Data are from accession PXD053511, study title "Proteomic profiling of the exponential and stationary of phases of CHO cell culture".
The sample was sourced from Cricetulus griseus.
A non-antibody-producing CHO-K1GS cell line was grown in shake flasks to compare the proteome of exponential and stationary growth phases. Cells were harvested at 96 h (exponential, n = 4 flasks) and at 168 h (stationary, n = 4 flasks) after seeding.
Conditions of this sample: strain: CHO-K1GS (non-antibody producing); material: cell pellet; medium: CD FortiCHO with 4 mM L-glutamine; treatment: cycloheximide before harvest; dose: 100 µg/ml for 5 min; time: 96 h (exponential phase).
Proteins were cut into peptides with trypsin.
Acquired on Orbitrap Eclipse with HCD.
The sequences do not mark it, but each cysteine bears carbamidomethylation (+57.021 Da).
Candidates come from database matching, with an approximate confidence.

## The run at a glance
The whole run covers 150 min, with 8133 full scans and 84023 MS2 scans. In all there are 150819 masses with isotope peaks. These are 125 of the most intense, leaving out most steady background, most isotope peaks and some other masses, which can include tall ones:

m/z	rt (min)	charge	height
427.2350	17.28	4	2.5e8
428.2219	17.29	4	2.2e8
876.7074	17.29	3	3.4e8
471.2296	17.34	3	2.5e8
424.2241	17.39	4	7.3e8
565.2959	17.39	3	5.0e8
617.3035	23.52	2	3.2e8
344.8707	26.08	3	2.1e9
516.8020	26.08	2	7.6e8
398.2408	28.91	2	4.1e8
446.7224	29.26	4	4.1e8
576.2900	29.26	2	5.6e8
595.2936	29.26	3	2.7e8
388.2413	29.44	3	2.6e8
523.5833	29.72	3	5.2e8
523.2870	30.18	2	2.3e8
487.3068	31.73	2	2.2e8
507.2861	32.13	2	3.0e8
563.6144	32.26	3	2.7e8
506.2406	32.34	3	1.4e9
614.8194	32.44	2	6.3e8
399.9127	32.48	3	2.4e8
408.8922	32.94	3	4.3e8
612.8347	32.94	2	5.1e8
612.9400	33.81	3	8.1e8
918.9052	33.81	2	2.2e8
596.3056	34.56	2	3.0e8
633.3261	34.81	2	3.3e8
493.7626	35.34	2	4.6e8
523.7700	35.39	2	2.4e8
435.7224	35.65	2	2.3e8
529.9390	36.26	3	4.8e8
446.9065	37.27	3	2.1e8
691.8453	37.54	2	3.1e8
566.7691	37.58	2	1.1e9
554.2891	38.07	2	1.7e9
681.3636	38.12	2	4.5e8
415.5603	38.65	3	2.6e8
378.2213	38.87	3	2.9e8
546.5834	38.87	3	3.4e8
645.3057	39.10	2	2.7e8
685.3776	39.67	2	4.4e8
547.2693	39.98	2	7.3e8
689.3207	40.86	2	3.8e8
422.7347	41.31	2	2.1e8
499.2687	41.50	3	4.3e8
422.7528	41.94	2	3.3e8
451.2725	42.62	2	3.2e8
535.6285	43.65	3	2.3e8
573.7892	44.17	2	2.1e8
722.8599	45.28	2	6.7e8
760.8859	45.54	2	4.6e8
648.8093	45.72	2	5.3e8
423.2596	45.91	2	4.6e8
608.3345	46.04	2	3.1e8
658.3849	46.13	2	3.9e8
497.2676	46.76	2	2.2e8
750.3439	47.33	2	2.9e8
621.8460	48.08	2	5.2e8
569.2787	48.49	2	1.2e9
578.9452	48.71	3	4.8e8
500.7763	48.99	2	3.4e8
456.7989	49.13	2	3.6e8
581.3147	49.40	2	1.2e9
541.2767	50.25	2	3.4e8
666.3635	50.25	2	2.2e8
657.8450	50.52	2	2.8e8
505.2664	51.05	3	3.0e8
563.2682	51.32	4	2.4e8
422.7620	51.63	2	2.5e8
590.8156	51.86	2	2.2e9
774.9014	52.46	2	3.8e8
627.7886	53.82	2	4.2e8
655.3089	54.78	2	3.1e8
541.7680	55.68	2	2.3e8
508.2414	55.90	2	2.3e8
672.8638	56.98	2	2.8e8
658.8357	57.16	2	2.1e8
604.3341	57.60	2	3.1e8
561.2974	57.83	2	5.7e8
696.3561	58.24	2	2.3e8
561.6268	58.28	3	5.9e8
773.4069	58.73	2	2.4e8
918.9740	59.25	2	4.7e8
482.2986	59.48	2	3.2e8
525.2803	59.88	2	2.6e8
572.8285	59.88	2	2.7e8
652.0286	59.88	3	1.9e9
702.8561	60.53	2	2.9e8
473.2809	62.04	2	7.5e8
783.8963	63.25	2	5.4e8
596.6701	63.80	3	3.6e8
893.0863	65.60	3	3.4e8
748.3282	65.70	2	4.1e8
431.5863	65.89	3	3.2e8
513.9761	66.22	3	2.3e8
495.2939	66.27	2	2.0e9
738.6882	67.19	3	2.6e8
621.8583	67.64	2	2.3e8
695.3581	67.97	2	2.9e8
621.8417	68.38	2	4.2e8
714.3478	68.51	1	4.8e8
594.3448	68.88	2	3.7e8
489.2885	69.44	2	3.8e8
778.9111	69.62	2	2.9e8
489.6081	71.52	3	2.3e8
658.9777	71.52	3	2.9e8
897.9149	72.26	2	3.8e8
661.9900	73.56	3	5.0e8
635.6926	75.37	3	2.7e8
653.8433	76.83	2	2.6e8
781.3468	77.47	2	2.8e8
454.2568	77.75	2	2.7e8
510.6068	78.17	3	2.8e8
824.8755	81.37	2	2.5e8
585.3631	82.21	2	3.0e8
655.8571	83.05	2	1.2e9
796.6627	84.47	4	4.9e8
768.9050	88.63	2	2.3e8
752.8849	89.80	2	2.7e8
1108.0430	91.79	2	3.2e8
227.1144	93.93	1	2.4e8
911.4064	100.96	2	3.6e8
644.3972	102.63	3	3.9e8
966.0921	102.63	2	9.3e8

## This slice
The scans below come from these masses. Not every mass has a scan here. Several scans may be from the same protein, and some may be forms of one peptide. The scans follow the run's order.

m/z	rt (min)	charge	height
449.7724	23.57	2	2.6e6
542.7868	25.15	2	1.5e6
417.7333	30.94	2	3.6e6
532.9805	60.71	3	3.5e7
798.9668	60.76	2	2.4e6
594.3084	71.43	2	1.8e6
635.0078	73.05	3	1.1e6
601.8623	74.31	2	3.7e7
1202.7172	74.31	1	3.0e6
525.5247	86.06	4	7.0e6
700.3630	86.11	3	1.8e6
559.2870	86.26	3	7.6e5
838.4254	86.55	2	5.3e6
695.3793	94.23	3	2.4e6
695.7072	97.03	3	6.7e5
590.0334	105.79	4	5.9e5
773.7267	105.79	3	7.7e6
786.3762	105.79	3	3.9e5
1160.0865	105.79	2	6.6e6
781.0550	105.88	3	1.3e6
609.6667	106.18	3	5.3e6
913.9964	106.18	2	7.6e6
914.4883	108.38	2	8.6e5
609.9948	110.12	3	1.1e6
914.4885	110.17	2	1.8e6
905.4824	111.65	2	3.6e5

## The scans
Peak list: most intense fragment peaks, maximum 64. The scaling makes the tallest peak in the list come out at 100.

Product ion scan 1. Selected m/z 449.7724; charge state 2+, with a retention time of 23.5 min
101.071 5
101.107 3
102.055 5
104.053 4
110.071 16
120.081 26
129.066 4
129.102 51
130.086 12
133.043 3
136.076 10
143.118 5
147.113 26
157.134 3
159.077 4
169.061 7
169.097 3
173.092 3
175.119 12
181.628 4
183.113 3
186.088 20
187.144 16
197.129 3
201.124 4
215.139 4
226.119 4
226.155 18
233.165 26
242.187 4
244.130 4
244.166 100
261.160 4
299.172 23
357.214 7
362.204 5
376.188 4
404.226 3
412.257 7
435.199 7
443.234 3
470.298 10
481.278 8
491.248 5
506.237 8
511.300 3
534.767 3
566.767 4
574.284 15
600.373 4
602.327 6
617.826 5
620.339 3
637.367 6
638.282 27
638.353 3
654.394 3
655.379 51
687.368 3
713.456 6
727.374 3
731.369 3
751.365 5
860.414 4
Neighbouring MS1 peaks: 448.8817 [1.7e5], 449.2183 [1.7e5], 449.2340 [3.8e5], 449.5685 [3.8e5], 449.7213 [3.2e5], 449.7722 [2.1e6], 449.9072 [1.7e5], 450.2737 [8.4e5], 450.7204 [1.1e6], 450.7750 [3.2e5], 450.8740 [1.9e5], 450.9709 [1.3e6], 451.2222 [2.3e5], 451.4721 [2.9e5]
Leading candidate: GQLLKDPK (prob. 98%)
Annotation: 101.071 is imm(Q), 101.107 is imm(K), 129.102 is y1-H2O, 130.086 is y1-NH3, 147.113 is y1, 169.061 is b2-NH3, 186.088 is b2, 226.155 is y2-H2O, 242.187 is internal LK, 244.130 is internal KD, 244.166 is y2, 299.172 is b3, 357.214 is internal LKD, 412.257 is b4, 470.298 is internal LLKD, 600.373 is y5, 637.367 is b6-H2O, 638.353 is b6-NH3, 655.379 is b6, 713.456 is y6

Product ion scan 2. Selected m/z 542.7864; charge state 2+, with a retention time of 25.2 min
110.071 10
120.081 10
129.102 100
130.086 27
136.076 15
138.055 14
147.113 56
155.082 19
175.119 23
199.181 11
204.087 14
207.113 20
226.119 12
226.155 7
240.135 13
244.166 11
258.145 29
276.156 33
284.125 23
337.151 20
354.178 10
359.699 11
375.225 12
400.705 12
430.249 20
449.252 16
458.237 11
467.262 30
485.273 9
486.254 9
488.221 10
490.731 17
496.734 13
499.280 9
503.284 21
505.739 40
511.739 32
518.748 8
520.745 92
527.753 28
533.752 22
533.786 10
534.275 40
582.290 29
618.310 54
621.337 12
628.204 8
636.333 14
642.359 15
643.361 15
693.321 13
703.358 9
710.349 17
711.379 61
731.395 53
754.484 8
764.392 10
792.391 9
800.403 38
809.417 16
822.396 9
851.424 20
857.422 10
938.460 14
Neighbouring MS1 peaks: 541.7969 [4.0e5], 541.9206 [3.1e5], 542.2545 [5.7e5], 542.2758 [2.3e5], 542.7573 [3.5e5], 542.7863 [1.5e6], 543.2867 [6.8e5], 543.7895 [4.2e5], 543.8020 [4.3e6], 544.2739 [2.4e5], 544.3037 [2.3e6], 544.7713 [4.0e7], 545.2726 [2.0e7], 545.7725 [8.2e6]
Leading candidate: [Gln->pyro-Glu]-QNKLDQVEK (prob. 99%)
Annotation: 129.102 is y1-H2O, 130.086 is y1-NH3, 147.113 is y1, 258.145 is y2-H2O, 276.156 is y2, 337.151 is b3-NH3, 354.178 is b3, 375.225 is y3, 430.249 is y7++, 449.252 is b4-H2O, 467.262 is b4, 485.273 is y4-H2O, 486.254 is y4-NH3, 503.284 is y4, 533.786 is p-H2O++, 534.275 is p-NH3++, 582.290 is b5, 618.310 is y5, 693.321 is b6-NH3, 710.349 is b6, 731.395 is y6, 792.391 is b7-NH3, 809.417 is b7, 938.460 is b8

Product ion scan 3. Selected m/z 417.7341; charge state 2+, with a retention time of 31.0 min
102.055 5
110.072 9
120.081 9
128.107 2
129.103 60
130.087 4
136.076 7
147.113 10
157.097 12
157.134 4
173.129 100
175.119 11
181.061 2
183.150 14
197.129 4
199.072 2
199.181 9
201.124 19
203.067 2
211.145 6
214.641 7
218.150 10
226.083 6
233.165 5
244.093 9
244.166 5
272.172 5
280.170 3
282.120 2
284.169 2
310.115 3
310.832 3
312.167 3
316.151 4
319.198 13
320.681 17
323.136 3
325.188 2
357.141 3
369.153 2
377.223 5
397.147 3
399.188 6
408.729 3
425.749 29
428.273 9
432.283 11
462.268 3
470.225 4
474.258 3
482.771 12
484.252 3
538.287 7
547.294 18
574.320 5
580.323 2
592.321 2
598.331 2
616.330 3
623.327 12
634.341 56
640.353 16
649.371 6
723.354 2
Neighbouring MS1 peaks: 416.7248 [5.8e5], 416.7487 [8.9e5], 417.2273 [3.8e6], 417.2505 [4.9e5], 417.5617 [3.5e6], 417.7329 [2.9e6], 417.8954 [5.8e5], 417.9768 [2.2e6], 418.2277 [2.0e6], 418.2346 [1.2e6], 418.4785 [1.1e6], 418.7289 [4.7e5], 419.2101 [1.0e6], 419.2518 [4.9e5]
Leading candidate: SLSDITAK (prob. 99%)
Annotation: 129.103 is y1-H2O, 130.087 is y1-NH3, 147.113 is y1, 173.129 is a2, 201.124 is b2, 218.150 is y2, 316.151 is internal LSD, 319.198 is y3, 408.729 is p-H2O++, 432.283 is y4, 616.330 is y6-H2O, 634.341 is y6

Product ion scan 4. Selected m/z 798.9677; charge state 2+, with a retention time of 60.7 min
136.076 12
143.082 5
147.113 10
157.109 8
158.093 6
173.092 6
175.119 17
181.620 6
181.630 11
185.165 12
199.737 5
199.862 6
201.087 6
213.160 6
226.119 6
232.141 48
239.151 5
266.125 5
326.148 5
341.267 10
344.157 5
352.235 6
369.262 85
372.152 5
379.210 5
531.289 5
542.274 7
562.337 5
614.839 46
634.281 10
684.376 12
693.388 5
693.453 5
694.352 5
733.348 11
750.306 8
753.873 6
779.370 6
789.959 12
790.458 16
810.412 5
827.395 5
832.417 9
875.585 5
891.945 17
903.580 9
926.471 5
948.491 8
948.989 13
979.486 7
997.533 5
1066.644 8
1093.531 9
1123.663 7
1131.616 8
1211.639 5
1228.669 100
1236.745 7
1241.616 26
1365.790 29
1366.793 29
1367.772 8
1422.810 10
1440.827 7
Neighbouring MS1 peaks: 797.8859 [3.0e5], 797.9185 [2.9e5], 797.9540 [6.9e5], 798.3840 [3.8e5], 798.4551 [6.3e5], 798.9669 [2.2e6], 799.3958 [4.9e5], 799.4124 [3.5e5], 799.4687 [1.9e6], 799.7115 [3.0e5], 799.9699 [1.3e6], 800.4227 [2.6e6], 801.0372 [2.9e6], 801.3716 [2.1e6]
Leading candidate: LVRPPVQIYGIEGR (prob. 99%)
Annotation: 136.076 is imm(Y), 157.109 is y1-H2O, 158.093 is y1-NH3, 175.119 is y1, 185.165 is a2, 213.160 is b2, 232.141 is y2, 341.267 is a3, 344.157 is y3-NH3, 352.235 is b3-NH3, 369.262 is b3, 531.289 is y5, 562.337 is b10++, 614.839 is y11++, 684.376 is y12-NH3++, 694.352 is y6, 789.959 is p-H2O++, 790.458 is p-NH3++, 875.585 is a8, 903.580 is b8, 1066.644 is b9, 1123.663 is b10, 1131.616 is y10, 1211.639 is y11-NH3, 1228.669 is y11, 1236.745 is b11, 1365.790 is b12, 1366.793 is b12 13C, 1422.810 is b13

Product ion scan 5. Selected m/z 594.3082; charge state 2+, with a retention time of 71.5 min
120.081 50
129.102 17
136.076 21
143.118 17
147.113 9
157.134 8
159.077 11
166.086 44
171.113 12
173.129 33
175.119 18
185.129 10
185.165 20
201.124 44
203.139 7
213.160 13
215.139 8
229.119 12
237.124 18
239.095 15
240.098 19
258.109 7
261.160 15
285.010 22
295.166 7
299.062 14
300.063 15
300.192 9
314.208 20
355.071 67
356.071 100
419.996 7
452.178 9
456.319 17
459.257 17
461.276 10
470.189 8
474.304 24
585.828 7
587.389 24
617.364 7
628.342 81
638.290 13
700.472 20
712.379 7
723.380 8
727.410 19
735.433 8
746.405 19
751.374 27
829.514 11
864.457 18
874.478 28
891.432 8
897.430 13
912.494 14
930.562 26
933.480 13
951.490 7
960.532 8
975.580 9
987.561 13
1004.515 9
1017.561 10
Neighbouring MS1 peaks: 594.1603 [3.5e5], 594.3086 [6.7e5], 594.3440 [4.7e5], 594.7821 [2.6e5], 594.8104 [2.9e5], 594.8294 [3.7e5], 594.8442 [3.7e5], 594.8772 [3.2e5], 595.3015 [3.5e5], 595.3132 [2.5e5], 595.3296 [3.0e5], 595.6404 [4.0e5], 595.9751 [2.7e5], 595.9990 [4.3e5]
Leading candidate: LDNTHGIISAF (prob. 99%)
Annotation: 120.081 is imm(F), 166.086 is y1, 201.124 is a2, 229.119 is b2, 237.124 is y2, 314.208 is internal IIS, 638.290 is b6, 723.380 is a7, 751.374 is b7, 864.457 is b8, 933.480 is b9-H2O, 951.490 is b9, 1004.515 is b10-H2O

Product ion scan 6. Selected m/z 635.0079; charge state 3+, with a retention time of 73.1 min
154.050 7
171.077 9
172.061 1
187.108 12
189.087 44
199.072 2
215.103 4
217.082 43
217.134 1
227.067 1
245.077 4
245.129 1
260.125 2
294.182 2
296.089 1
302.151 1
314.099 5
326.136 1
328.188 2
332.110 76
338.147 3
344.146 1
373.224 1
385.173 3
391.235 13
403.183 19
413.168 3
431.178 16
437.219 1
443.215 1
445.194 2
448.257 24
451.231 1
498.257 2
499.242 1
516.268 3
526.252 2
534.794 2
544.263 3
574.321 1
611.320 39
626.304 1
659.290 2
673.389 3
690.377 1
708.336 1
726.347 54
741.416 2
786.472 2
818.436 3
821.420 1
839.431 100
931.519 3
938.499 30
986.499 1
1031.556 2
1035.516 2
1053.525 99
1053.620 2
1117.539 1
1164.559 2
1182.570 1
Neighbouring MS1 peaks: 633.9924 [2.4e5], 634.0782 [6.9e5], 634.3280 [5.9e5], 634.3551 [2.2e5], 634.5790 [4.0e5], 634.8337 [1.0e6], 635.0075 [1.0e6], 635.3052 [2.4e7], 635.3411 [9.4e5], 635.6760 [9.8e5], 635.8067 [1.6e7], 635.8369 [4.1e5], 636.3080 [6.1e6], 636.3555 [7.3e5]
Leading candidate: VKTDPSIMGGMIVQIGEK (prob. 90%)
Annotation: 574.321 is y5, 673.389 is y6, 741.416 is b7, 786.472 is y7, 986.499 is b10, 1031.556 is y10, 1117.539 is b11
Likely interfering peptide: SEDVLDYGPFK, charge 2, m/z 635.31; its peaks: 217.082 is b2, 294.182 is y2, 332.110 is b3, 391.235 is y3, 431.178 is b4, 448.257 is y4, 544.263 is b5, 611.320 is y5, 659.290 is b6, 726.347 is y6, 839.431 is y7, 938.499 is y8, 1053.525 is y9, 1182.570 is y10

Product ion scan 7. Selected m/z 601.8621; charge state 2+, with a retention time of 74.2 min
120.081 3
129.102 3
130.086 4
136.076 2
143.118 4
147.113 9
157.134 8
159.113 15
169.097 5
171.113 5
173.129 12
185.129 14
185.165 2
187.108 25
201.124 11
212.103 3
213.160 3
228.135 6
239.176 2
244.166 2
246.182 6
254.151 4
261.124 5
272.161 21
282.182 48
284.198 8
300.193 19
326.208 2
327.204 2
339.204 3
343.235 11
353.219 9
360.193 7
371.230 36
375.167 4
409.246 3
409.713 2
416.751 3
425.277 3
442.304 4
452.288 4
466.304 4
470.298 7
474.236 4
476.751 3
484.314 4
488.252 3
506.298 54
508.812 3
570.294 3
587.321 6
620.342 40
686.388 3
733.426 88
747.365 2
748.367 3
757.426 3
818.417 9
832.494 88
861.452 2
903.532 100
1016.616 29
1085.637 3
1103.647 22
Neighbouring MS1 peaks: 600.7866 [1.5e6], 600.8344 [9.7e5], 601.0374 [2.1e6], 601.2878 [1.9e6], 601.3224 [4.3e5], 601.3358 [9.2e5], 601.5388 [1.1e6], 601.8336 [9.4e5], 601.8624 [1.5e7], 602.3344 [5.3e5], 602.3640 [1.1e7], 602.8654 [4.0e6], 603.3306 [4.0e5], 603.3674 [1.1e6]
Leading candidate: VSLAVLNPYVK (prob. 99%)
Annotation: 129.102 is y1-H2O, 130.086 is y1-NH3, 136.076 is imm(Y), 143.118 is internal AV-CO, 147.113 is y1, 157.134 is internal LA-CO, 159.113 is a2, 169.097 is b2-H2O, 171.113 is internal AV, 173.129 is internal SL-CO, 185.129 is internal LA, 185.165 is internal VL-CO, 187.108 is b2, 201.124 is internal SL, 212.103 is internal NP, 213.160 is internal VL, 228.135 is internal LN, 246.182 is y2, 254.151 is internal SLA-H2O, 261.124 is internal PY, 272.161 is internal SLA, 282.182 is b3-H2O, 284.198 is internal LAV, 300.193 is b3, 327.204 is internal VLN, 343.235 is a4, 353.219 is b4-H2O, 360.193 is internal PYV, 371.230 is b4, 375.167 is internal NPY, 409.246 is y3, 416.751 is y7++, 442.304 is a5, 452.288 is b5-H2O, 470.298 is b5, 474.236 is internal NPYV, 488.252 is internal LNPY, 506.298 is y4, 508.812 is y9++, 620.342 is y5, 733.426 is y6, 832.494 is y7, 903.532 is y8, 1016.616 is y9, 1085.637 is y10-H2O, 1103.647 is y10

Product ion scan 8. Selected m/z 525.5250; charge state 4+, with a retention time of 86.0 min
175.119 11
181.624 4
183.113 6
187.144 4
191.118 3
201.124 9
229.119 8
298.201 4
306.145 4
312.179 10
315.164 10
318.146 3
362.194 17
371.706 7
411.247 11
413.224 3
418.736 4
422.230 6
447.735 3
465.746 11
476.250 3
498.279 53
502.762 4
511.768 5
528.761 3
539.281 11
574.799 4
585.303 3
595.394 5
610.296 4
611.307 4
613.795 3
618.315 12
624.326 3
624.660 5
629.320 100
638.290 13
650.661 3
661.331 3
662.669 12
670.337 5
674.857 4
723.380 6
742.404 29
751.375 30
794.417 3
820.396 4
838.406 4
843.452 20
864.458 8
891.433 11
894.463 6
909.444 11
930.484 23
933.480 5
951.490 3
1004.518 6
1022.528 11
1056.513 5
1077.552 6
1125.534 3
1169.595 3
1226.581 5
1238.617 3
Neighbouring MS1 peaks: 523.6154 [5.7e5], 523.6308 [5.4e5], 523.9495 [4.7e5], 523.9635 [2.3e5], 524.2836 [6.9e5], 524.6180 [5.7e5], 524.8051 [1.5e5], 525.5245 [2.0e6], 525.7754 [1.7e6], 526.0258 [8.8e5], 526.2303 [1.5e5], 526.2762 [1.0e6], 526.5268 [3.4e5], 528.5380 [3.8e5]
Relative to scan 5, this peptide measures about 911.47 Da heavier. Shared peaks include that scan's b2, b6, b7, b8 and b9. Shifted by that mass: scan 5's y1 to 1077.552 (y9 here).
Leading candidate: LDNTHGIISAFSTIMSVHR (prob. 99%)
Annotation: 175.119 is y1, 201.124 is a2, 229.119 is b2, 306.145 is internal SAF, 312.179 is y2, 315.164 is y5++, 371.706 is y6++, 411.247 is y3, 413.224 is y7-H2O++, 422.230 is y7++, 465.746 is y8++, 476.250 is b9++, 498.279 is y4, 502.762 is b10-H2O++, 511.768 is b10++, 539.281 is y9++, 574.799 is y10++, 585.303 is b11++, 610.296 is a6, 611.307 is y5-H2O, 618.315 is y11++, 624.326 is y17+++, 624.660 is y17+++ 13C, 629.320 is y5, 638.290 is b6, 662.669 is y18+++, 670.337 is b13-H2O++, 674.857 is y12++, 723.380 is a7, 742.404 is y6, 751.375 is b7, 843.452 is y7, 864.458 is b8, 894.463 is b17++, 930.484 is y8, 933.480 is b9-H2O, 951.490 is b9, 1004.518 is b10-H2O, 1022.528 is b10, 1077.552 is y9, 1169.595 is b11, 1238.617 is b12-H2O

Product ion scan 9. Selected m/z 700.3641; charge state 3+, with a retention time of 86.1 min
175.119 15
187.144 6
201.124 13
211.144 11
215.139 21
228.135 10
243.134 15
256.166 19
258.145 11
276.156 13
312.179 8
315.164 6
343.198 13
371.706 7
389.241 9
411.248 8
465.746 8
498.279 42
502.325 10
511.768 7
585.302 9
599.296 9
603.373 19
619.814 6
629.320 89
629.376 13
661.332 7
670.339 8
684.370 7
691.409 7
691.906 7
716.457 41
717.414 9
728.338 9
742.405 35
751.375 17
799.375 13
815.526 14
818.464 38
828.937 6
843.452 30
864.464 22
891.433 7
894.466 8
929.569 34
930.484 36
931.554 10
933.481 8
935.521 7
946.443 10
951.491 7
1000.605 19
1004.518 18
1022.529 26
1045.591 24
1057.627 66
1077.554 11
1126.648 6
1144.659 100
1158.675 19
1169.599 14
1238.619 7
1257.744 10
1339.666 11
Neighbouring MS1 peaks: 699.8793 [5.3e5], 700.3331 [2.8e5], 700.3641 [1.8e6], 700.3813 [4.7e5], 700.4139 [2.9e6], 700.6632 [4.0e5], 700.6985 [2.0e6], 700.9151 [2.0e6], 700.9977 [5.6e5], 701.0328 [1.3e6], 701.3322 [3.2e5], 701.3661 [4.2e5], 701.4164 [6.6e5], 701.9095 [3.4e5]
The same neutral mass as scan 8, in a different charge state and at about the same time. Shared peaks include scan 8's y5, y5++, y6, y6++, y7, y8, y8++ and y9.
Leading candidate: LDNTHGIISAFSTIMSVHR (prob. 99%)
Annotation: 175.119 is y1, 187.144 is internal TI-CO, 201.124 is a2, 215.139 is internal TI, 312.179 is y2, 315.164 is y5++, 371.706 is y6++, 411.248 is y3, 465.746 is y8++, 498.279 is y4, 511.768 is b10++, 585.302 is b11++, 619.814 is b12-H2O++, 629.320 is y5, 670.339 is b13-H2O++, 742.405 is y6, 751.375 is b7, 843.452 is y7, 864.464 is b8, 930.484 is y8, 933.481 is b9-H2O, 951.491 is b9, 1004.518 is b10-H2O, 1022.529 is b10, 1077.554 is y9, 1169.599 is b11, 1238.619 is b12-H2O, 1339.666 is b13-H2O
Likely interfering peptide: AALSGANVLTLIEK, charge 2, m/z 700.41; its peaks: 256.166 is b3, 276.156 is y2, 343.198 is b4, 389.241 is y3, 502.325 is y4, 603.373 is y5, 684.370 is b8, 716.457 is y6, 815.526 is y7, 929.569 is y8, 1000.605 is y9, 1057.627 is y10, 1144.659 is y11, 1257.744 is y12

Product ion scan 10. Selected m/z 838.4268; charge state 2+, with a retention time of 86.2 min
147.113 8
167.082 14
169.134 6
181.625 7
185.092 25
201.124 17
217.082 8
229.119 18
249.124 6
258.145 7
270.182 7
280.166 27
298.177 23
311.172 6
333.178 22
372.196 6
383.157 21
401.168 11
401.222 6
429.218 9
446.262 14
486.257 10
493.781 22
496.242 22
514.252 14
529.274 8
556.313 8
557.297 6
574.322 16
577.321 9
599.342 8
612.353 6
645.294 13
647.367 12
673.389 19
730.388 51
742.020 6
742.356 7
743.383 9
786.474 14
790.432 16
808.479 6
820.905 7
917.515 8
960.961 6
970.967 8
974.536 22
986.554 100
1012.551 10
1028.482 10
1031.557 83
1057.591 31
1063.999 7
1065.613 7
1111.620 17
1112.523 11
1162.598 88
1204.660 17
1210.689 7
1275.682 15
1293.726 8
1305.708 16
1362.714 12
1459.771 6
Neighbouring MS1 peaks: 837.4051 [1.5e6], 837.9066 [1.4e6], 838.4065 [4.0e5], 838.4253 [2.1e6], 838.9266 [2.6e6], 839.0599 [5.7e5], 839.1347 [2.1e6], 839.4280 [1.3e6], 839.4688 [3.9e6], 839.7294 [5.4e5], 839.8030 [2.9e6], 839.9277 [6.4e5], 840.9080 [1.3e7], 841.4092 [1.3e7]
Compared with scan 6, this peptide measures about 227.16 Da lighter. Shared peaks include that scan's y5, y6, y7 and y10. Shifted by that mass: that scan's b7 to 514.252 (b5 here).
Leading candidate: TDPSIMGGMIVQIGEK (prob. 99%)
Annotation: 147.113 is y1, 167.082 is internal PS-H2O, 185.092 is internal PS, 201.124 is internal SI, 217.082 is b2, 258.145 is y2-H2O, 280.166 is internal PSI-H2O, 298.177 is internal PSI, 333.178 is y3, 383.157 is b4-H2O, 401.168 is b4, 401.222 is internal GMIV, 429.218 is internal PSIM, 446.262 is y4, 496.242 is b5-H2O, 514.252 is b5, 556.313 is y5-H2O, 557.297 is y5-NH3, 574.322 is y5, 645.294 is b6, 673.389 is y6, 730.388 is y14++, 786.474 is y7, 917.515 is y8, 974.536 is y9, 1031.557 is y10, 1162.598 is y11, 1275.682 is y12, 1362.714 is y13, 1459.771 is y14
Likely interfering peptide: VETGVLKPGMVVTFAPVNVTTEVK, charge 3, m/z 839.14; its peaks: 229.119 is b2, 486.257 is b5, 577.321 is y5, 599.342 is b6, 790.432 is y7, 986.554 is y9, 1012.551 is b10, 1057.591 is y10, 1111.620 is b11, 1204.660 is y11, 1210.689 is b12, 1305.708 is y12

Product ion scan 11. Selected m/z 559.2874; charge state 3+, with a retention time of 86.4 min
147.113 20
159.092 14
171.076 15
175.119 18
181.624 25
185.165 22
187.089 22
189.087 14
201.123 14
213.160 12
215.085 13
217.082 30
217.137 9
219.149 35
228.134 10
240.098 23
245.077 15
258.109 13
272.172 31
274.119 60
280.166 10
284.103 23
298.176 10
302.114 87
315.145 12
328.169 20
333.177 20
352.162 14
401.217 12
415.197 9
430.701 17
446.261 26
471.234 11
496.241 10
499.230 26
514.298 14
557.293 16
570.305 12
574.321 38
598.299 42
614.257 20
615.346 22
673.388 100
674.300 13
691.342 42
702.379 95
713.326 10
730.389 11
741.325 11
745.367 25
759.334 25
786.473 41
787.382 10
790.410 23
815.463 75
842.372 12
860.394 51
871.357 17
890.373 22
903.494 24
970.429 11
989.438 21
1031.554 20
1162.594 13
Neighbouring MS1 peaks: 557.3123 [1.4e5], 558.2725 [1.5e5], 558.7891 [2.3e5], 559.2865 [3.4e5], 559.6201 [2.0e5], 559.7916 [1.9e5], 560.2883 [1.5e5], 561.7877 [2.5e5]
The same neutral mass as scan 10, at another charge and at about the same time. Shared peaks include scan 10's y3, y4, y5, y6, y7, y10, y11 and y14++.
Leading candidate: TDPSIMGGMIVQIGEK (prob. 99%)
Annotation: 147.113 is y1, 189.087 is a2, 217.082 is b2, 280.166 is internal PSI-H2O, 298.176 is internal PSI, 333.177 is y3, 446.261 is y4, 496.241 is b5-H2O, 557.293 is y5-NH3, 574.321 is y5, 673.388 is y6, 730.389 is y14++, 741.325 is b8-H2O, 759.334 is b8, 786.473 is y7, 890.373 is b9, 1031.554 is y10, 1162.594 is y11

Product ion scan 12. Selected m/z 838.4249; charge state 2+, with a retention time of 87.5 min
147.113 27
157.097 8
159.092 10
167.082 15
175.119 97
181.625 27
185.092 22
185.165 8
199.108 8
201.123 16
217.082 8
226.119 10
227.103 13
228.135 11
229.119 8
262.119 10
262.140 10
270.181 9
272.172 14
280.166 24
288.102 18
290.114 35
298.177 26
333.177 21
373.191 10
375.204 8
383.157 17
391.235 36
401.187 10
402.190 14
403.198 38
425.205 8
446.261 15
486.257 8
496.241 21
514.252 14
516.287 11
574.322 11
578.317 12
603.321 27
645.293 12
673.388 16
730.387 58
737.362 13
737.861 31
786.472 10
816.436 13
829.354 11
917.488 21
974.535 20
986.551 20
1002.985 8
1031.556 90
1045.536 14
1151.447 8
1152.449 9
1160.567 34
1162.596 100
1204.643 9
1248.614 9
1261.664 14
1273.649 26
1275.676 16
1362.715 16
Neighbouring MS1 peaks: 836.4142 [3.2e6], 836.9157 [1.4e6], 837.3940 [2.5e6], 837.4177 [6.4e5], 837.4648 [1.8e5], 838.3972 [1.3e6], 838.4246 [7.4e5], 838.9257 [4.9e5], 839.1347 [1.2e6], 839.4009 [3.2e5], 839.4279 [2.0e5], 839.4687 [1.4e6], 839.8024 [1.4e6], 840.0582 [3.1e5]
Same precursor as scan 10. Recurring here: that scan's y6, y7, y9, y10, y11, y12, y13 and y14++.
Leading candidate: TDPSIMGGMIVQIGEK (prob. 99%)
Annotation: 147.113 is y1, 217.082 is b2, 280.166 is internal PSI-H2O, 298.177 is internal PSI, 333.177 is y3, 383.157 is b4-H2O, 446.261 is y4, 486.257 is a5, 496.241 is b5-H2O, 514.252 is b5, 516.287 is y10++, 574.322 is y5, 645.293 is b6, 673.388 is y6, 730.387 is y14++, 786.472 is y7, 974.535 is y9, 1031.556 is y10, 1162.596 is y11, 1275.676 is y12, 1362.715 is y13

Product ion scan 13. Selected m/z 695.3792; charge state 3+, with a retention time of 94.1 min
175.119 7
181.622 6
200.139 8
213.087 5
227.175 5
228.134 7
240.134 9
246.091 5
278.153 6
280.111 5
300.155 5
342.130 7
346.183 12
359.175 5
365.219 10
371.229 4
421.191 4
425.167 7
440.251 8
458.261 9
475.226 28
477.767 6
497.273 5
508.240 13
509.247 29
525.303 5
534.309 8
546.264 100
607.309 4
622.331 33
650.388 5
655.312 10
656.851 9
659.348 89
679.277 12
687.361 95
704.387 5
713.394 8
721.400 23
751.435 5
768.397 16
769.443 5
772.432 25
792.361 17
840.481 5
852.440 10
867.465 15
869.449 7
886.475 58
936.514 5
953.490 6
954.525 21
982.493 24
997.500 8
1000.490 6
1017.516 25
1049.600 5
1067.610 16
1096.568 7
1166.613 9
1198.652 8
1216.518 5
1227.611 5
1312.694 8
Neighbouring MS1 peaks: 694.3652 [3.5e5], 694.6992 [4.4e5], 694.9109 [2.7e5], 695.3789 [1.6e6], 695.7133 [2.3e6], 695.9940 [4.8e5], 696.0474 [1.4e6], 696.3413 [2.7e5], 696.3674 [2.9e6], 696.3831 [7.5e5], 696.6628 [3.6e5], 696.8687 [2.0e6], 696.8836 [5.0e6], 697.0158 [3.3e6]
Leading candidate: EKLSPLTANLMNLLAENGR (prob. 99%)
Annotation: 175.119 is y1, 200.139 is internal NL-CO, 227.175 is internal LL, 228.134 is internal NL, 240.134 is b2-H2O, 246.091 is internal MN, 346.183 is y3, 359.175 is internal NLM, 371.229 is b3, 440.251 is b4-H2O, 458.261 is b4, 475.226 is y4, 477.767 is b9++, 497.273 is internal PLTAN, 525.303 is b10-H2O++, 534.309 is b10++, 546.264 is y5, 650.388 is b6-H2O, 656.851 is b12++, 659.348 is y6, 704.387 is b13-H2O++, 713.394 is b13++, 751.435 is b7-H2O, 769.443 is b7, 772.432 is y7, 840.481 is b8, 869.449 is y8-NH3, 886.475 is y8, 936.514 is b9-H2O, 954.525 is b9, 1000.490 is y9-NH3, 1017.516 is y9, 1049.600 is b10-H2O, 1067.610 is b10, 1198.652 is b11, 1227.611 is y11-NH3, 1312.694 is b12
Likely interfering peptide: CFIEEIPDETMVIGNYR, charge 3, m/z 695.99; its peaks: 421.191 is b3, 509.247 is y4, 622.331 is y5, 679.277 is b5, 721.400 is y6, 792.361 is b6, 852.440 is y7, 953.490 is y8

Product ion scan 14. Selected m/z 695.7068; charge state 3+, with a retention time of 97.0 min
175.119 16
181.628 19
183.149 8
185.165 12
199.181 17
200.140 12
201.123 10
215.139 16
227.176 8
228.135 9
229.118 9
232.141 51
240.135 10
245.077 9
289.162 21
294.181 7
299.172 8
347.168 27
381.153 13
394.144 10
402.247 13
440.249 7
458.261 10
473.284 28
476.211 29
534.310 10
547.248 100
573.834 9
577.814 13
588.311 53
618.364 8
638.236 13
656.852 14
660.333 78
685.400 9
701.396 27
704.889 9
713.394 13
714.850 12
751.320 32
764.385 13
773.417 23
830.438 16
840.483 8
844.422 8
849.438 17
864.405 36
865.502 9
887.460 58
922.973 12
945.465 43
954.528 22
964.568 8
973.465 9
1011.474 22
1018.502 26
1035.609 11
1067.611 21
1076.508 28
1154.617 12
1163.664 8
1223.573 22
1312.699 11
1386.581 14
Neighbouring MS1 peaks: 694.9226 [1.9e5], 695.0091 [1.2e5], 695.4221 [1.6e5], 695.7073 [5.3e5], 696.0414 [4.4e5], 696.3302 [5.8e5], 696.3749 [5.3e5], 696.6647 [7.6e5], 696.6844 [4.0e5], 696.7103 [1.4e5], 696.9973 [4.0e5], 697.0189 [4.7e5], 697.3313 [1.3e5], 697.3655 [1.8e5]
Against scan 13, this peptide measures about 0.98 Da heavier. Shared peaks include scan 13's b8, b9, b10, b10++, b12, b12++, b13++ and y1. Shifted by that mass: scan 13's y3 to 347.168, y4 to 476.211, y5 to 547.248, y6 to 660.333, y7 to 773.417.
Leading candidate: EKLSPLTANLMNLLAEN[Deamidated]GR (prob. 99%)
Annotation: 175.119 is y1, 199.181 is internal LL-CO, 200.140 is internal NL-CO, 201.123 is internal LS, 215.139 is internal LT, 227.176 is internal LL, 228.135 is internal NL, 232.141 is y2, 240.135 is b2-H2O, 245.077 is internal EN[Deamidated], 299.172 is internal ANL, 347.168 is y3, 440.249 is b4-H2O, 458.261 is b4, 476.211 is y4, 534.310 is b10++, 547.248 is y5, 656.852 is b12++, 660.333 is y6, 713.394 is b13++, 773.417 is y7, 840.483 is b8, 849.438 is y16-NH3++, 887.460 is y8, 954.528 is b9, 1018.502 is y9, 1067.611 is b10, 1312.699 is b12

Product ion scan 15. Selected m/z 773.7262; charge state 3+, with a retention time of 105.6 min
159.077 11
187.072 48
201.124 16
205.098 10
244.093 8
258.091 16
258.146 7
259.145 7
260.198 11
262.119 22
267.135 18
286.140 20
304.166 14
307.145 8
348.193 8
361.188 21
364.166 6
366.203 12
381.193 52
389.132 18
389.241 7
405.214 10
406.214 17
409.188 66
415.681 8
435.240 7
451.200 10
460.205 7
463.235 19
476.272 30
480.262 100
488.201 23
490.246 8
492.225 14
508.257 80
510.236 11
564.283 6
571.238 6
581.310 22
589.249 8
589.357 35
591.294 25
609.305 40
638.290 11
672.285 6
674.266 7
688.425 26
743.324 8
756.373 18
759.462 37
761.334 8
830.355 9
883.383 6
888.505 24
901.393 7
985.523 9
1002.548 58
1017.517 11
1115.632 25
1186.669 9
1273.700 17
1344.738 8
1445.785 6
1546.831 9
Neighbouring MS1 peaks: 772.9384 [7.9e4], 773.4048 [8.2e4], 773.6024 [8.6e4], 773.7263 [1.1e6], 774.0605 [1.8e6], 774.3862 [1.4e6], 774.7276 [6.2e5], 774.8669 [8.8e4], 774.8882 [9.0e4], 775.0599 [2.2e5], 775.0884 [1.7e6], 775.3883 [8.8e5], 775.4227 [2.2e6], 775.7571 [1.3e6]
Leading candidate: GEVPCMVTTASALNEAVLSELK (prob. 99%)
Annotation: 159.077 is a2, 187.072 is b2, 258.146 is a3, 260.198 is y2, 286.140 is b3, 389.132 is internal PCM, 389.241 is y3, 476.272 is y4, 488.201 is internal VPCM, 589.249 is internal PCMVT, 589.357 is y5, 674.266 is b6, 688.425 is y6, 759.462 is y7, 888.505 is y8, 985.523 is y9-NH3, 1002.548 is y9, 1017.517 is y19++, 1115.632 is y10, 1186.669 is y11, 1273.700 is y12, 1344.738 is y13, 1445.785 is y14, 1546.831 is y15

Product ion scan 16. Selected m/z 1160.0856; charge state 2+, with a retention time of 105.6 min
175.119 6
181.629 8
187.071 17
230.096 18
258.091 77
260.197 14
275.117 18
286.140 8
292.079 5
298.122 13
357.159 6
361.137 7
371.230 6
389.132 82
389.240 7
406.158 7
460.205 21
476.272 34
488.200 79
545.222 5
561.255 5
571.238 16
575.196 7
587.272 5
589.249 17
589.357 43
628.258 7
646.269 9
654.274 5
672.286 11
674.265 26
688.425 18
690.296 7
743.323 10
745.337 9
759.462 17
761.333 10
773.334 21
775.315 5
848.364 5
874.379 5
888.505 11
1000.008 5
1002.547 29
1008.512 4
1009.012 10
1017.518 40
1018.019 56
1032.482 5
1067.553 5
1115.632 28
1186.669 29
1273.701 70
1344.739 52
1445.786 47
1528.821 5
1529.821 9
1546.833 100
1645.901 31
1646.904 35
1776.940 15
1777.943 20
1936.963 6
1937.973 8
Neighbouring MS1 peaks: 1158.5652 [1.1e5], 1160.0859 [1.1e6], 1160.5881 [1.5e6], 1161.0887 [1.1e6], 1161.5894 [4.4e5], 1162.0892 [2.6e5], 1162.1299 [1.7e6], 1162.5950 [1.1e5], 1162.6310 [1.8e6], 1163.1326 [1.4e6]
The same neutral mass as scan 15, at another charge and at about the same time. Recurring here: that scan's y9, y10, y11, y12, y13, y14, y15 and y19++.
Leading candidate: GEVPCMVTTASALNEAVLSELK (prob. 99%)
Annotation: 187.071 is b2, 230.096 is internal PC-CO, 258.091 is internal PC, 260.197 is y2, 286.140 is b3, 292.079 is internal CM, 357.159 is internal VPC, 371.230 is y3-H2O, 389.132 is internal PCM, 389.240 is y3, 476.272 is y4, 488.200 is internal VPCM, 589.249 is internal PCMVT, 589.357 is y5, 646.269 is a6, 674.265 is b6, 688.425 is y6, 690.296 is internal PCMVTT, 745.337 is a7, 759.462 is y7, 773.334 is b7, 874.379 is b8, 888.505 is y8, 1002.547 is y9, 1008.512 is y19-H2O++, 1009.012 is y19-NH3++, 1017.518 is y19++, 1018.019 is y19++ 13C, 1115.632 is y10, 1186.669 is y11, 1273.701 is y12, 1344.739 is y13, 1445.786 is y14, 1528.821 is y15-H2O, 1529.821 is y15-NH3, 1546.833 is y15, 1645.901 is y16, 1646.904 is y16 13C, 1776.940 is y17, 1777.943 is y17 13C, 1936.963 is y18, 1937.973 is y18 13C

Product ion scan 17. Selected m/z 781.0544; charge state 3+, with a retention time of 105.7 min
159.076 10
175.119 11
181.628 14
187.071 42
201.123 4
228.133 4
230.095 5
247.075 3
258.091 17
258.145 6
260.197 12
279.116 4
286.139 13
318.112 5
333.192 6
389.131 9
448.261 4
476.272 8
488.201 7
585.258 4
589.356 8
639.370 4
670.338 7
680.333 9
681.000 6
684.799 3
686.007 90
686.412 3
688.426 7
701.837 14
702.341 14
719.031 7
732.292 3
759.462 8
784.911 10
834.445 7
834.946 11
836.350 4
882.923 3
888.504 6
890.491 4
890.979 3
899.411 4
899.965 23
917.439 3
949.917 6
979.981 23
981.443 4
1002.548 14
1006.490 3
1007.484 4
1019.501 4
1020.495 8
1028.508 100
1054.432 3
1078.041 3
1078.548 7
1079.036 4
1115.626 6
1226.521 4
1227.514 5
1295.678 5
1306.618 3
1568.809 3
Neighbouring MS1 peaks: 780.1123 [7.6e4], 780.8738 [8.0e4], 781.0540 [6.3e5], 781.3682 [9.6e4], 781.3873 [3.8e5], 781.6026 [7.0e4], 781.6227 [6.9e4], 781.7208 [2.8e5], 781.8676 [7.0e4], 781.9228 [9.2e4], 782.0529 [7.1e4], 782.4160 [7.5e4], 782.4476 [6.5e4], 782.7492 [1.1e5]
Leading candidate: no peptide assigned

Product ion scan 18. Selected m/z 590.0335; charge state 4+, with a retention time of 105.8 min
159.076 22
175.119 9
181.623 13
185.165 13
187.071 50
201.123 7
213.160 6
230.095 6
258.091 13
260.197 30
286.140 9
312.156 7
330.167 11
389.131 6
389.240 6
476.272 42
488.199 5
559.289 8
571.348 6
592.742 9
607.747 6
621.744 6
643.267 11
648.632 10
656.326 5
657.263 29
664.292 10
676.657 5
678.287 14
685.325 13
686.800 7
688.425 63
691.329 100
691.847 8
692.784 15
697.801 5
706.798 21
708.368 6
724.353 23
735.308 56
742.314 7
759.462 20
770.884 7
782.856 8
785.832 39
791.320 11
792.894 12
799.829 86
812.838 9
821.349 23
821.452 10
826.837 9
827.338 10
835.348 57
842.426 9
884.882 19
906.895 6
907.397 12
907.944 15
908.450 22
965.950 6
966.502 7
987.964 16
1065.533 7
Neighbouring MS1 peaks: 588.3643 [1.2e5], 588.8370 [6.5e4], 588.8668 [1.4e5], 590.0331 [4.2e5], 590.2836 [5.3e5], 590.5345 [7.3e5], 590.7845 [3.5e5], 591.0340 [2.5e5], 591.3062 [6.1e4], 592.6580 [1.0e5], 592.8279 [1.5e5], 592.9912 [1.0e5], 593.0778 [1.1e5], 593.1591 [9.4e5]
Compared with scan 15, this peptide measures about 37.95 Da heavier. Recurring here: that scan's b2, b3, y2, y3, y4, y6 and y7.
Leading candidate: GEVPCMVTTASALNEAVLSELK, carrying a calcium ion in place of two protons (+37.947 Da) at an undetermined site (prob. 90%)
Annotation: 159.076 is a2, 187.071 is b2, 260.197 is y2, 286.140 is b3, 312.156 is internal LSE-H2O, 330.167 is internal LSE, 389.131 is internal PCM, 389.240 is y3, 476.272 is y4, 488.199 is internal VPCM, 571.348 is y5-H2O, 656.326 is y12++, 688.425 is y6, 691.847 is y13++, 759.462 is y7, 792.894 is y15++, 842.426 is y16++, 907.944 is y17++, 908.450 is y17++ 13C, 987.964 is y18++

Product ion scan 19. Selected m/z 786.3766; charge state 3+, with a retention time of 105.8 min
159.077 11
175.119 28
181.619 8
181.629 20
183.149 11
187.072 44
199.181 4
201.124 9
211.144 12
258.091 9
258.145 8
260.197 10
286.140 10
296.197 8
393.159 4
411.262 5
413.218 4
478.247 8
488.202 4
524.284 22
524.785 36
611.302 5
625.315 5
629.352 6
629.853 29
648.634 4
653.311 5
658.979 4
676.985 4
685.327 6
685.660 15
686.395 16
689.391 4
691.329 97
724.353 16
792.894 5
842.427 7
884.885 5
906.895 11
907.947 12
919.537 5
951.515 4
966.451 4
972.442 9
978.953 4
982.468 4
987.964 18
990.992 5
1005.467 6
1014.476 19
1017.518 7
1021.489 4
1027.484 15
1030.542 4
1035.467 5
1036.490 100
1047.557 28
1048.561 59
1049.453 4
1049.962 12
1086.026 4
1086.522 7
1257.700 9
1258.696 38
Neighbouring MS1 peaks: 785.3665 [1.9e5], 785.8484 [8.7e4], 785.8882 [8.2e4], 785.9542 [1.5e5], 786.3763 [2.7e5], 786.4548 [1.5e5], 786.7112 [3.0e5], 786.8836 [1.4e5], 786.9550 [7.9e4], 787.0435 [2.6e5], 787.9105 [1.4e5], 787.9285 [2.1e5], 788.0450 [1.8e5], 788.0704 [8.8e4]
Same neutral mass and time as scan 18, whose b2, b3, y2, y15++, y16++, y17++ and y18++ are here too. So it is probably the same peptide, although on its own this scan gives no match.
Leading candidate: none found

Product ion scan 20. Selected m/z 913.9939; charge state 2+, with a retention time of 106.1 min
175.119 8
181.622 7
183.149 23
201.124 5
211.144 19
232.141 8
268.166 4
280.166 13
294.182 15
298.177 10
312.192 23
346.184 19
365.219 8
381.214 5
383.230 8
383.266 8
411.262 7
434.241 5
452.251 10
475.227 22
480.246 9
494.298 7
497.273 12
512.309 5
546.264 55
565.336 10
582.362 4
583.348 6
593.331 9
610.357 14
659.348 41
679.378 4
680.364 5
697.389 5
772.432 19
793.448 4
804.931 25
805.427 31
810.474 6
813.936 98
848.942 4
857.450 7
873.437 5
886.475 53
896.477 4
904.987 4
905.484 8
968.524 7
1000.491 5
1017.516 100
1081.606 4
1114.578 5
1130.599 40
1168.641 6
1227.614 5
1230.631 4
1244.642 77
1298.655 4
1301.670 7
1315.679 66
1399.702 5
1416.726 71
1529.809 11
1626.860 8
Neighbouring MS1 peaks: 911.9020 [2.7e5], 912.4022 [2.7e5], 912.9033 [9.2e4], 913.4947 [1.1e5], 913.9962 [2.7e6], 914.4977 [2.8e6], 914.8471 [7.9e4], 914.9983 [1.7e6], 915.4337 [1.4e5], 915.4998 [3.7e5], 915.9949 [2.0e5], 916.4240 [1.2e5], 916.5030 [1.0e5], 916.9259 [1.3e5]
Relative to scan 13, the neutral mass is about 257.14 Da lighter. Recurring here: scan 13's y1, y3, y4, y5, y6, y7, y8 and y9. Moved by the same mass: that scan's b4 to 201.124 (b2 here), b7 to 512.309 (b5 here), b8 to 583.348 (b6 here), b9 to 697.389 (b7 here), b10 to 810.474 (b8 here).
Leading candidate: LSPLTANLMNLLAENGR (prob. 99%)
Annotation: 175.119 is y1, 183.149 is internal PL-CO, 201.124 is b2, 211.144 is internal PL, 232.141 is y2, 280.166 is b3-H2O, 294.182 is internal PLT-H2O, 298.177 is b3, 312.192 is internal PLT, 346.184 is y3, 383.230 is internal PLTA, 383.266 is a4, 411.262 is b4, 475.227 is y4, 494.298 is b5-H2O, 497.273 is internal PLTAN, 512.309 is b5, 546.264 is y5, 565.336 is b6-H2O, 583.348 is b6, 610.357 is internal PLTANL, 659.348 is y6, 679.378 is b7-H2O, 680.364 is b7-NH3, 697.389 is b7, 772.432 is y7, 793.448 is b8-NH3, 804.931 is y15-H2O++, 805.427 is y15-NH3++, 810.474 is b8, 813.936 is y15++, 848.942 is y16-NH3++, 857.450 is y16++, 886.475 is y8, 904.987 is p-H2O++, 905.484 is p-NH3++, 1000.491 is y9-NH3, 1017.516 is y9, 1130.599 is y10, 1168.641 is b11, 1227.614 is y11-NH3, 1244.642 is y11, 1298.655 is y12-NH3, 1315.679 is y12, 1399.702 is y13-NH3, 1416.726 is y13, 1529.809 is y14, 1626.860 is y15

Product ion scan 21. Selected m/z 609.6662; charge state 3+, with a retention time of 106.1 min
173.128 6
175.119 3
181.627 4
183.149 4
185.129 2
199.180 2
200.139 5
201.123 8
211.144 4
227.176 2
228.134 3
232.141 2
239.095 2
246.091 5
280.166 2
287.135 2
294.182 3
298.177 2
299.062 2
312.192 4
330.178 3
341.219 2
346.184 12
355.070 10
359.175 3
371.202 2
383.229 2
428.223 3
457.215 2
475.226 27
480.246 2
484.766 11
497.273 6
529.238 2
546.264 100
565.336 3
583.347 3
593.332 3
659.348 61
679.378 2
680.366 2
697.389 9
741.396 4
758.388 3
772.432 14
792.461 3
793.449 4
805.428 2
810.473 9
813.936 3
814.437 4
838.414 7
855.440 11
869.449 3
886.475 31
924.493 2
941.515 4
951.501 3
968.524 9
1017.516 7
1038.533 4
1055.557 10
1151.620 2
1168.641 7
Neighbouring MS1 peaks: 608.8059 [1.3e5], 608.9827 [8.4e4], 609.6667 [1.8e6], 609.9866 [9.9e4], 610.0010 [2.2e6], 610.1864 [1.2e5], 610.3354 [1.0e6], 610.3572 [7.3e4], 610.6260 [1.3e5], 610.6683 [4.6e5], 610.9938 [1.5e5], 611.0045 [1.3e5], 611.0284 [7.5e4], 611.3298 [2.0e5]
The same neutral mass as scan 20, in a different charge state and at about the same time. The peaks in common include that scan's y3, y4, y5, y6, y7, y8, y9 and y15++.
Leading candidate: LSPLTANLMNLLAENGR (prob. 99%)
Annotation: 173.128 is a2, 175.119 is y1, 183.149 is internal PL-CO, 185.129 is internal LA, 199.180 is internal LL-CO, 200.139 is internal NL-CO, 201.123 is b2, 211.144 is internal PL, 227.176 is internal LL, 228.134 is internal NL, 232.141 is y2, 246.091 is internal MN, 280.166 is b3-H2O, 287.135 is internal TAN, 294.182 is internal PLT-H2O, 298.177 is b3, 312.192 is internal PLT, 330.178 is y6++, 341.219 is internal NLL, 346.184 is y3, 359.175 is internal NLM, 383.229 is internal PLTA, 457.215 is y4-H2O, 475.226 is y4, 497.273 is internal PLTAN, 529.238 is y5-NH3, 546.264 is y5, 565.336 is b6-H2O, 583.347 is b6, 659.348 is y6, 679.378 is b7-H2O, 680.366 is b7-NH3, 697.389 is b7, 772.432 is y7, 792.461 is b8-H2O, 793.449 is b8-NH3, 805.428 is y15-NH3++, 810.473 is b8, 813.936 is y15++, 814.437 is y15++ 13C, 869.449 is y8-NH3, 886.475 is y8, 924.493 is b9-NH3, 941.515 is b9, 1017.516 is y9, 1038.533 is b10-NH3, 1055.557 is b10, 1151.620 is b11-NH3, 1168.641 is b11

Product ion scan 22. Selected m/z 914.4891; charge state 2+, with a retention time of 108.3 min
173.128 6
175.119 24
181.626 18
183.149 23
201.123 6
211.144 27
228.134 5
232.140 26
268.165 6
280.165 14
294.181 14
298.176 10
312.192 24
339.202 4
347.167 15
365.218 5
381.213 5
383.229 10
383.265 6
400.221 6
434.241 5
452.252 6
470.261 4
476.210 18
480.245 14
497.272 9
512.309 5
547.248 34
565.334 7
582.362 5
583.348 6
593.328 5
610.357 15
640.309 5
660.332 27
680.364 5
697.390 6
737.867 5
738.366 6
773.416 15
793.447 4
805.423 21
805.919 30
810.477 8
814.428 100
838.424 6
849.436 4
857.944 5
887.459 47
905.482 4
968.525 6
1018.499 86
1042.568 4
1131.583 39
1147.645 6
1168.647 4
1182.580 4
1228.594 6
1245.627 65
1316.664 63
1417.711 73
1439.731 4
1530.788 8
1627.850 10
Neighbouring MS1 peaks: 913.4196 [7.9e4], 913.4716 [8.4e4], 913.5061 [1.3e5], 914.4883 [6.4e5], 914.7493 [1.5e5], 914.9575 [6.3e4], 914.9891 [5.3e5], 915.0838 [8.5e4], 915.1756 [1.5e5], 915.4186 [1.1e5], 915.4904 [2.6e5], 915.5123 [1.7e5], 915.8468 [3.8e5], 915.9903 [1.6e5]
Against scan 21, this peptide measures about 0.99 Da heavier. The peaks in common include that scan's b2, b3, b6, b7, b8, b11, y1 and y2. Moved by the same mass: scan 21's y3 to 347.167, y4 to 476.210, y5 to 547.248, y6 to 660.332, y7 to 773.416.
Leading candidate: LSPLTANLMNLLAEN[Deamidated]GR (prob. 99%)
Annotation: 173.128 is a2, 175.119 is y1, 183.149 is internal PL-CO, 201.123 is b2, 211.144 is internal PL, 228.134 is internal NL, 232.140 is y2, 280.165 is b3-H2O, 294.181 is internal PLT-H2O, 298.176 is b3, 312.192 is internal PLT, 347.167 is y3, 383.229 is internal PLTA, 400.221 is internal LTAN, 476.210 is y4, 497.272 is internal PLTAN, 512.309 is b5, 547.248 is y5, 565.334 is b6-H2O, 583.348 is b6, 610.357 is internal PLTANL, 660.332 is y6, 680.364 is b7-NH3, 697.390 is b7, 773.416 is y7, 793.447 is b8-NH3, 805.423 is y15-H2O++, 805.919 is y15-NH3++, 810.477 is b8, 814.428 is y15++, 849.436 is y16-NH3++, 857.944 is y16++, 887.459 is y8, 905.482 is p-H2O++, 1018.499 is y9, 1131.583 is y10, 1168.647 is b11, 1228.594 is y11-NH3, 1245.627 is y11, 1316.664 is y12, 1417.711 is y13, 1530.788 is y14, 1627.850 is y15

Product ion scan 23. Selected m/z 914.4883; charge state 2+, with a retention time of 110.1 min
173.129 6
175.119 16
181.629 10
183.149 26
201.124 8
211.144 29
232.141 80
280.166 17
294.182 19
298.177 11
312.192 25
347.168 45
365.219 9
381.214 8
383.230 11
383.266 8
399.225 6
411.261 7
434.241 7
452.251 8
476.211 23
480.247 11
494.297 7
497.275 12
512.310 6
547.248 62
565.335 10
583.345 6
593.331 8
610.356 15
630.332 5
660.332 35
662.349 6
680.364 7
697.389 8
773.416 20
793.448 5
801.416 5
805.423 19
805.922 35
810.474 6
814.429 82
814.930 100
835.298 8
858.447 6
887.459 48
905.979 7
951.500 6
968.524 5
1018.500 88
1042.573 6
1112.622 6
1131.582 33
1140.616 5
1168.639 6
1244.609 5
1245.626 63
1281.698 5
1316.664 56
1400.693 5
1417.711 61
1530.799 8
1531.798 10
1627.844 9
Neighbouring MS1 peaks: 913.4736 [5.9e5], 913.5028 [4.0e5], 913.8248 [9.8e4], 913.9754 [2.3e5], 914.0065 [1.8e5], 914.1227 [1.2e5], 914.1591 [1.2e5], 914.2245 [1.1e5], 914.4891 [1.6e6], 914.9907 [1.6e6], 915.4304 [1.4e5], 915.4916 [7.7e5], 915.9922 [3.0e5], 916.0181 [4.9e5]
The same precursor as scan 22, but 2 min later. Shared peaks include scan 22's y9, y10, y11, y12, y13, y14, y15 and y15++.
Leading candidate: LSPLTANLMNLLAEN[Deamidated]GR (prob. 99%)
Annotation: 173.129 is a2, 175.119 is y1, 183.149 is internal PL-CO, 201.124 is b2, 211.144 is internal PL, 232.141 is y2, 280.166 is b3-H2O, 294.182 is internal PLT-H2O, 298.177 is b3, 312.192 is internal PLT, 347.168 is y3, 383.230 is internal PLTA, 383.266 is a4, 399.225 is internal SPLT, 411.261 is b4, 476.211 is y4, 494.297 is b5-H2O, 497.275 is internal PLTAN, 512.310 is b5, 547.248 is y5, 565.335 is b6-H2O, 583.345 is b6, 610.356 is internal PLTANL, 660.332 is y6, 680.364 is b7-NH3, 697.389 is b7, 773.416 is y7, 793.448 is b8-NH3, 805.423 is y15-H2O++, 805.922 is y15-NH3++, 810.474 is b8, 814.429 is y15++, 814.930 is y15++ 13C, 887.459 is y8, 905.979 is p-NH3++, 1018.500 is y9, 1131.582 is y10, 1168.639 is b11, 1245.626 is y11, 1316.664 is y12, 1400.693 is y13-NH3, 1417.711 is y13, 1530.799 is y14, 1531.798 is y14 13C, 1627.844 is y15

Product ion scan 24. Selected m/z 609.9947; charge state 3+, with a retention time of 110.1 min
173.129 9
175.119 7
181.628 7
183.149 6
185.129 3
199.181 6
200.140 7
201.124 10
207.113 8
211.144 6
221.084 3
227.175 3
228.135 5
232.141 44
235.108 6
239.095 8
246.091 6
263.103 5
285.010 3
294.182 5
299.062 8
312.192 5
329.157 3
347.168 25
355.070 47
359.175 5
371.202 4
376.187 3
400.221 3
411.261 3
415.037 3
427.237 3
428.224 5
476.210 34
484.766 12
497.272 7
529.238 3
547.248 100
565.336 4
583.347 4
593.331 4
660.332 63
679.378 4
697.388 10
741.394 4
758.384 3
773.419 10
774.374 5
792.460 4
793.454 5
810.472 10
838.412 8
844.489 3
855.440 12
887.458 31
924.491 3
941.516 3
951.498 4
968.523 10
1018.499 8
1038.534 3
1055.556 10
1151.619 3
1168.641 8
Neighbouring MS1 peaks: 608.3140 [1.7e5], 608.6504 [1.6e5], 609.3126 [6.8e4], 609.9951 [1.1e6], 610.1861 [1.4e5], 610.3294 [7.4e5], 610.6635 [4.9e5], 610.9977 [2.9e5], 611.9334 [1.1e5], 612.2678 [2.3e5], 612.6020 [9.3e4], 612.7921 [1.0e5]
The same neutral mass as scan 23, in a different charge state and at about the same time. Shared peaks include that scan's y2, y3, y4, y5, y6, y7, y8 and y9.
Leading candidate: LSPLTANLMNLLAEN[Deamidated]GR (prob. 99%)
Annotation: 173.129 is a2, 175.119 is y1, 183.149 is internal PL-CO, 185.129 is internal LA, 199.181 is internal LL-CO, 200.140 is internal NL-CO, 201.124 is b2, 211.144 is internal PL, 227.175 is internal LL, 228.135 is internal NL, 232.141 is y2, 246.091 is internal MN, 294.182 is internal PLT-H2O, 312.192 is internal PLT, 329.157 is y3-H2O, 347.168 is y3, 359.175 is internal NLM, 400.221 is internal LTAN, 411.261 is b4, 476.210 is y4, 497.272 is internal PLTAN, 529.238 is y5-H2O, 547.248 is y5, 565.336 is b6-H2O, 583.347 is b6, 660.332 is y6, 679.378 is b7-H2O, 697.388 is b7, 773.419 is y7, 792.460 is b8-H2O, 810.472 is b8, 887.458 is y8, 924.491 is b9-NH3, 941.516 is b9, 1018.499 is y9, 1038.534 is b10-NH3, 1055.556 is b10, 1151.619 is b11-NH3, 1168.641 is b11

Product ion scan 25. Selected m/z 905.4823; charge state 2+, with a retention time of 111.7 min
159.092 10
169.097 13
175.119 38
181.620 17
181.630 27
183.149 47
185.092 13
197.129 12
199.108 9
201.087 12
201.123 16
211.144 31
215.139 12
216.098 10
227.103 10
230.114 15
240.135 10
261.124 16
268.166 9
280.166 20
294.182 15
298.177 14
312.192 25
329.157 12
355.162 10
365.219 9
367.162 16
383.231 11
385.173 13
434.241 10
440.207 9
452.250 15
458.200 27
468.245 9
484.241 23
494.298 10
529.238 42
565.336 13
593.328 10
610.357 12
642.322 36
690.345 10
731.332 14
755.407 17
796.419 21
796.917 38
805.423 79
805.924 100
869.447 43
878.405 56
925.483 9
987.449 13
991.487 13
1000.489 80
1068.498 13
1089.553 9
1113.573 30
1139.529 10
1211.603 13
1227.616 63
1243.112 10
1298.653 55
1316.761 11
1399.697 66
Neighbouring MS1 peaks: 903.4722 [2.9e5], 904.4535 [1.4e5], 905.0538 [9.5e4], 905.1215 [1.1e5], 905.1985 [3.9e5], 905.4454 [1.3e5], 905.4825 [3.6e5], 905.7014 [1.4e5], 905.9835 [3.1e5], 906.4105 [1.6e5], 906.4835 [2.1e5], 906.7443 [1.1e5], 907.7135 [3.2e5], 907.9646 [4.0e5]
Relative to scan 20, this peptide measures about 17.02 Da lighter. Recurring here: scan 20's b2, b3 and y1. Moved by the same mass: scan 20's y3 to 329.157, y4 to 458.200, y5 to 529.238, y6 to 642.322, y7 to 755.407.
Leading candidate: LSPLTANLMNLLAEN[Ammonia-loss]GR (prob. 75%)
Annotation: 175.119 is y1, 183.149 is internal PL-CO, 185.092 is internal SP, 197.129 is internal LT-H2O, 201.087 is internal AE, 201.123 is b2, 211.144 is internal PL, 215.139 is internal LT, 280.166 is b3-H2O, 294.182 is internal PLT-H2O, 298.177 is b3, 312.192 is internal PLT, 329.157 is y3, 383.231 is internal PLTA, 458.200 is y4, 494.298 is b5-H2O, 529.238 is y5, 565.336 is b6-H2O, 610.357 is internal PLTANL, 642.322 is y6, 755.407 is y7, 796.419 is y15-H2O++, 796.917 is y15-NH3++, 805.423 is y15++, 805.924 is y15++ 13C, 869.447 is y8, 1000.489 is y9, 1113.573 is y10, 1227.616 is y11, 1298.653 is y12, 1399.697 is y13

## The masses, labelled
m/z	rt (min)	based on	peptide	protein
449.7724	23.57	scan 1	GQLLKDPK	Atp5po
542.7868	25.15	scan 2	[Gln->pyro-Glu]-QNKLDQVEK	Atp5po
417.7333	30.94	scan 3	SLSDITAK	Atp5po
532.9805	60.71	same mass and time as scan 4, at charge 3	LVRPPVQIYGIEGR	Atp5po
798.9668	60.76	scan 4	LVRPPVQIYGIEGR	Atp5po
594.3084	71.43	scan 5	LDNTHGIISAF	Atp5po
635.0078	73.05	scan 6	VKTDPSIMGGMIVQIGEK	Atp5po
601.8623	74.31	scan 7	VSLAVLNPYVK	Atp5po
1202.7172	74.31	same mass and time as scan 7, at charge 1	VSLAVLNPYVK	Atp5po
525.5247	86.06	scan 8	LDNTHGIISAFSTIMSVHR	Atp5po
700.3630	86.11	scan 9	LDNTHGIISAFSTIMSVHR	Atp5po
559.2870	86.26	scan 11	TDPSIMGGMIVQIGEK	Atp5po
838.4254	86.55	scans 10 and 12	TDPSIMGGMIVQIGEK	Atp5po
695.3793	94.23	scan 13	EKLSPLTANLMNLLAENGR	Atp5po
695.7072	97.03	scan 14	EKLSPLTANLMNLLAEN[Deamidated]GR	Atp5po
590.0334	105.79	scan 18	GEVPCMVTTASALNEAVLSELK, carrying a calcium ion in place of two protons (+37.947 Da) at an undetermined site	Atp5po
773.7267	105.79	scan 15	GEVPCMVTTASALNEAVLSELK	Atp5po
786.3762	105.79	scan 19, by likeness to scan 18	GEVPCMVTTASALNEAVLSELK with a calcium ion in place of two protons (+37.947 Da) (unlocalised)	Atp5po
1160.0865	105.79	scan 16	GEVPCMVTTASALNEAVLSELK	Atp5po
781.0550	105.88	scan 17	unknown	-
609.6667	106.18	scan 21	LSPLTANLMNLLAENGR	Atp5po
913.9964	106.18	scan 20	LSPLTANLMNLLAENGR	Atp5po
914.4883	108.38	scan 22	LSPLTANLMNLLAEN[Deamidated]GR	Atp5po
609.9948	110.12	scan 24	LSPLTANLMNLLAEN[Deamidated]GR	Atp5po
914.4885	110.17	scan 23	LSPLTANLMNLLAEN[Deamidated]GR	Atp5po
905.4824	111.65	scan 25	LSPLTANLMNLLAEN[Ammonia-loss]GR (uncertain)	Atp5po, if the peptide is right

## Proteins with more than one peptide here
- Scans 1, 2, 3, 4, 5, 6, 7, 8, 9, 10, 11, 12, 13, 14, 15, 16, 18, 20, 21, 22, 23 and 24: 12 peptides of ATP synthase peripheral stalk subunit OSCP, mitochondrial (Atp5po, A0A9J7FYF9). These scans cover residues 70-83, 95-103, 109-127, 134-201 and 218-235 of its 256 residues. Scan 25 may belong here too.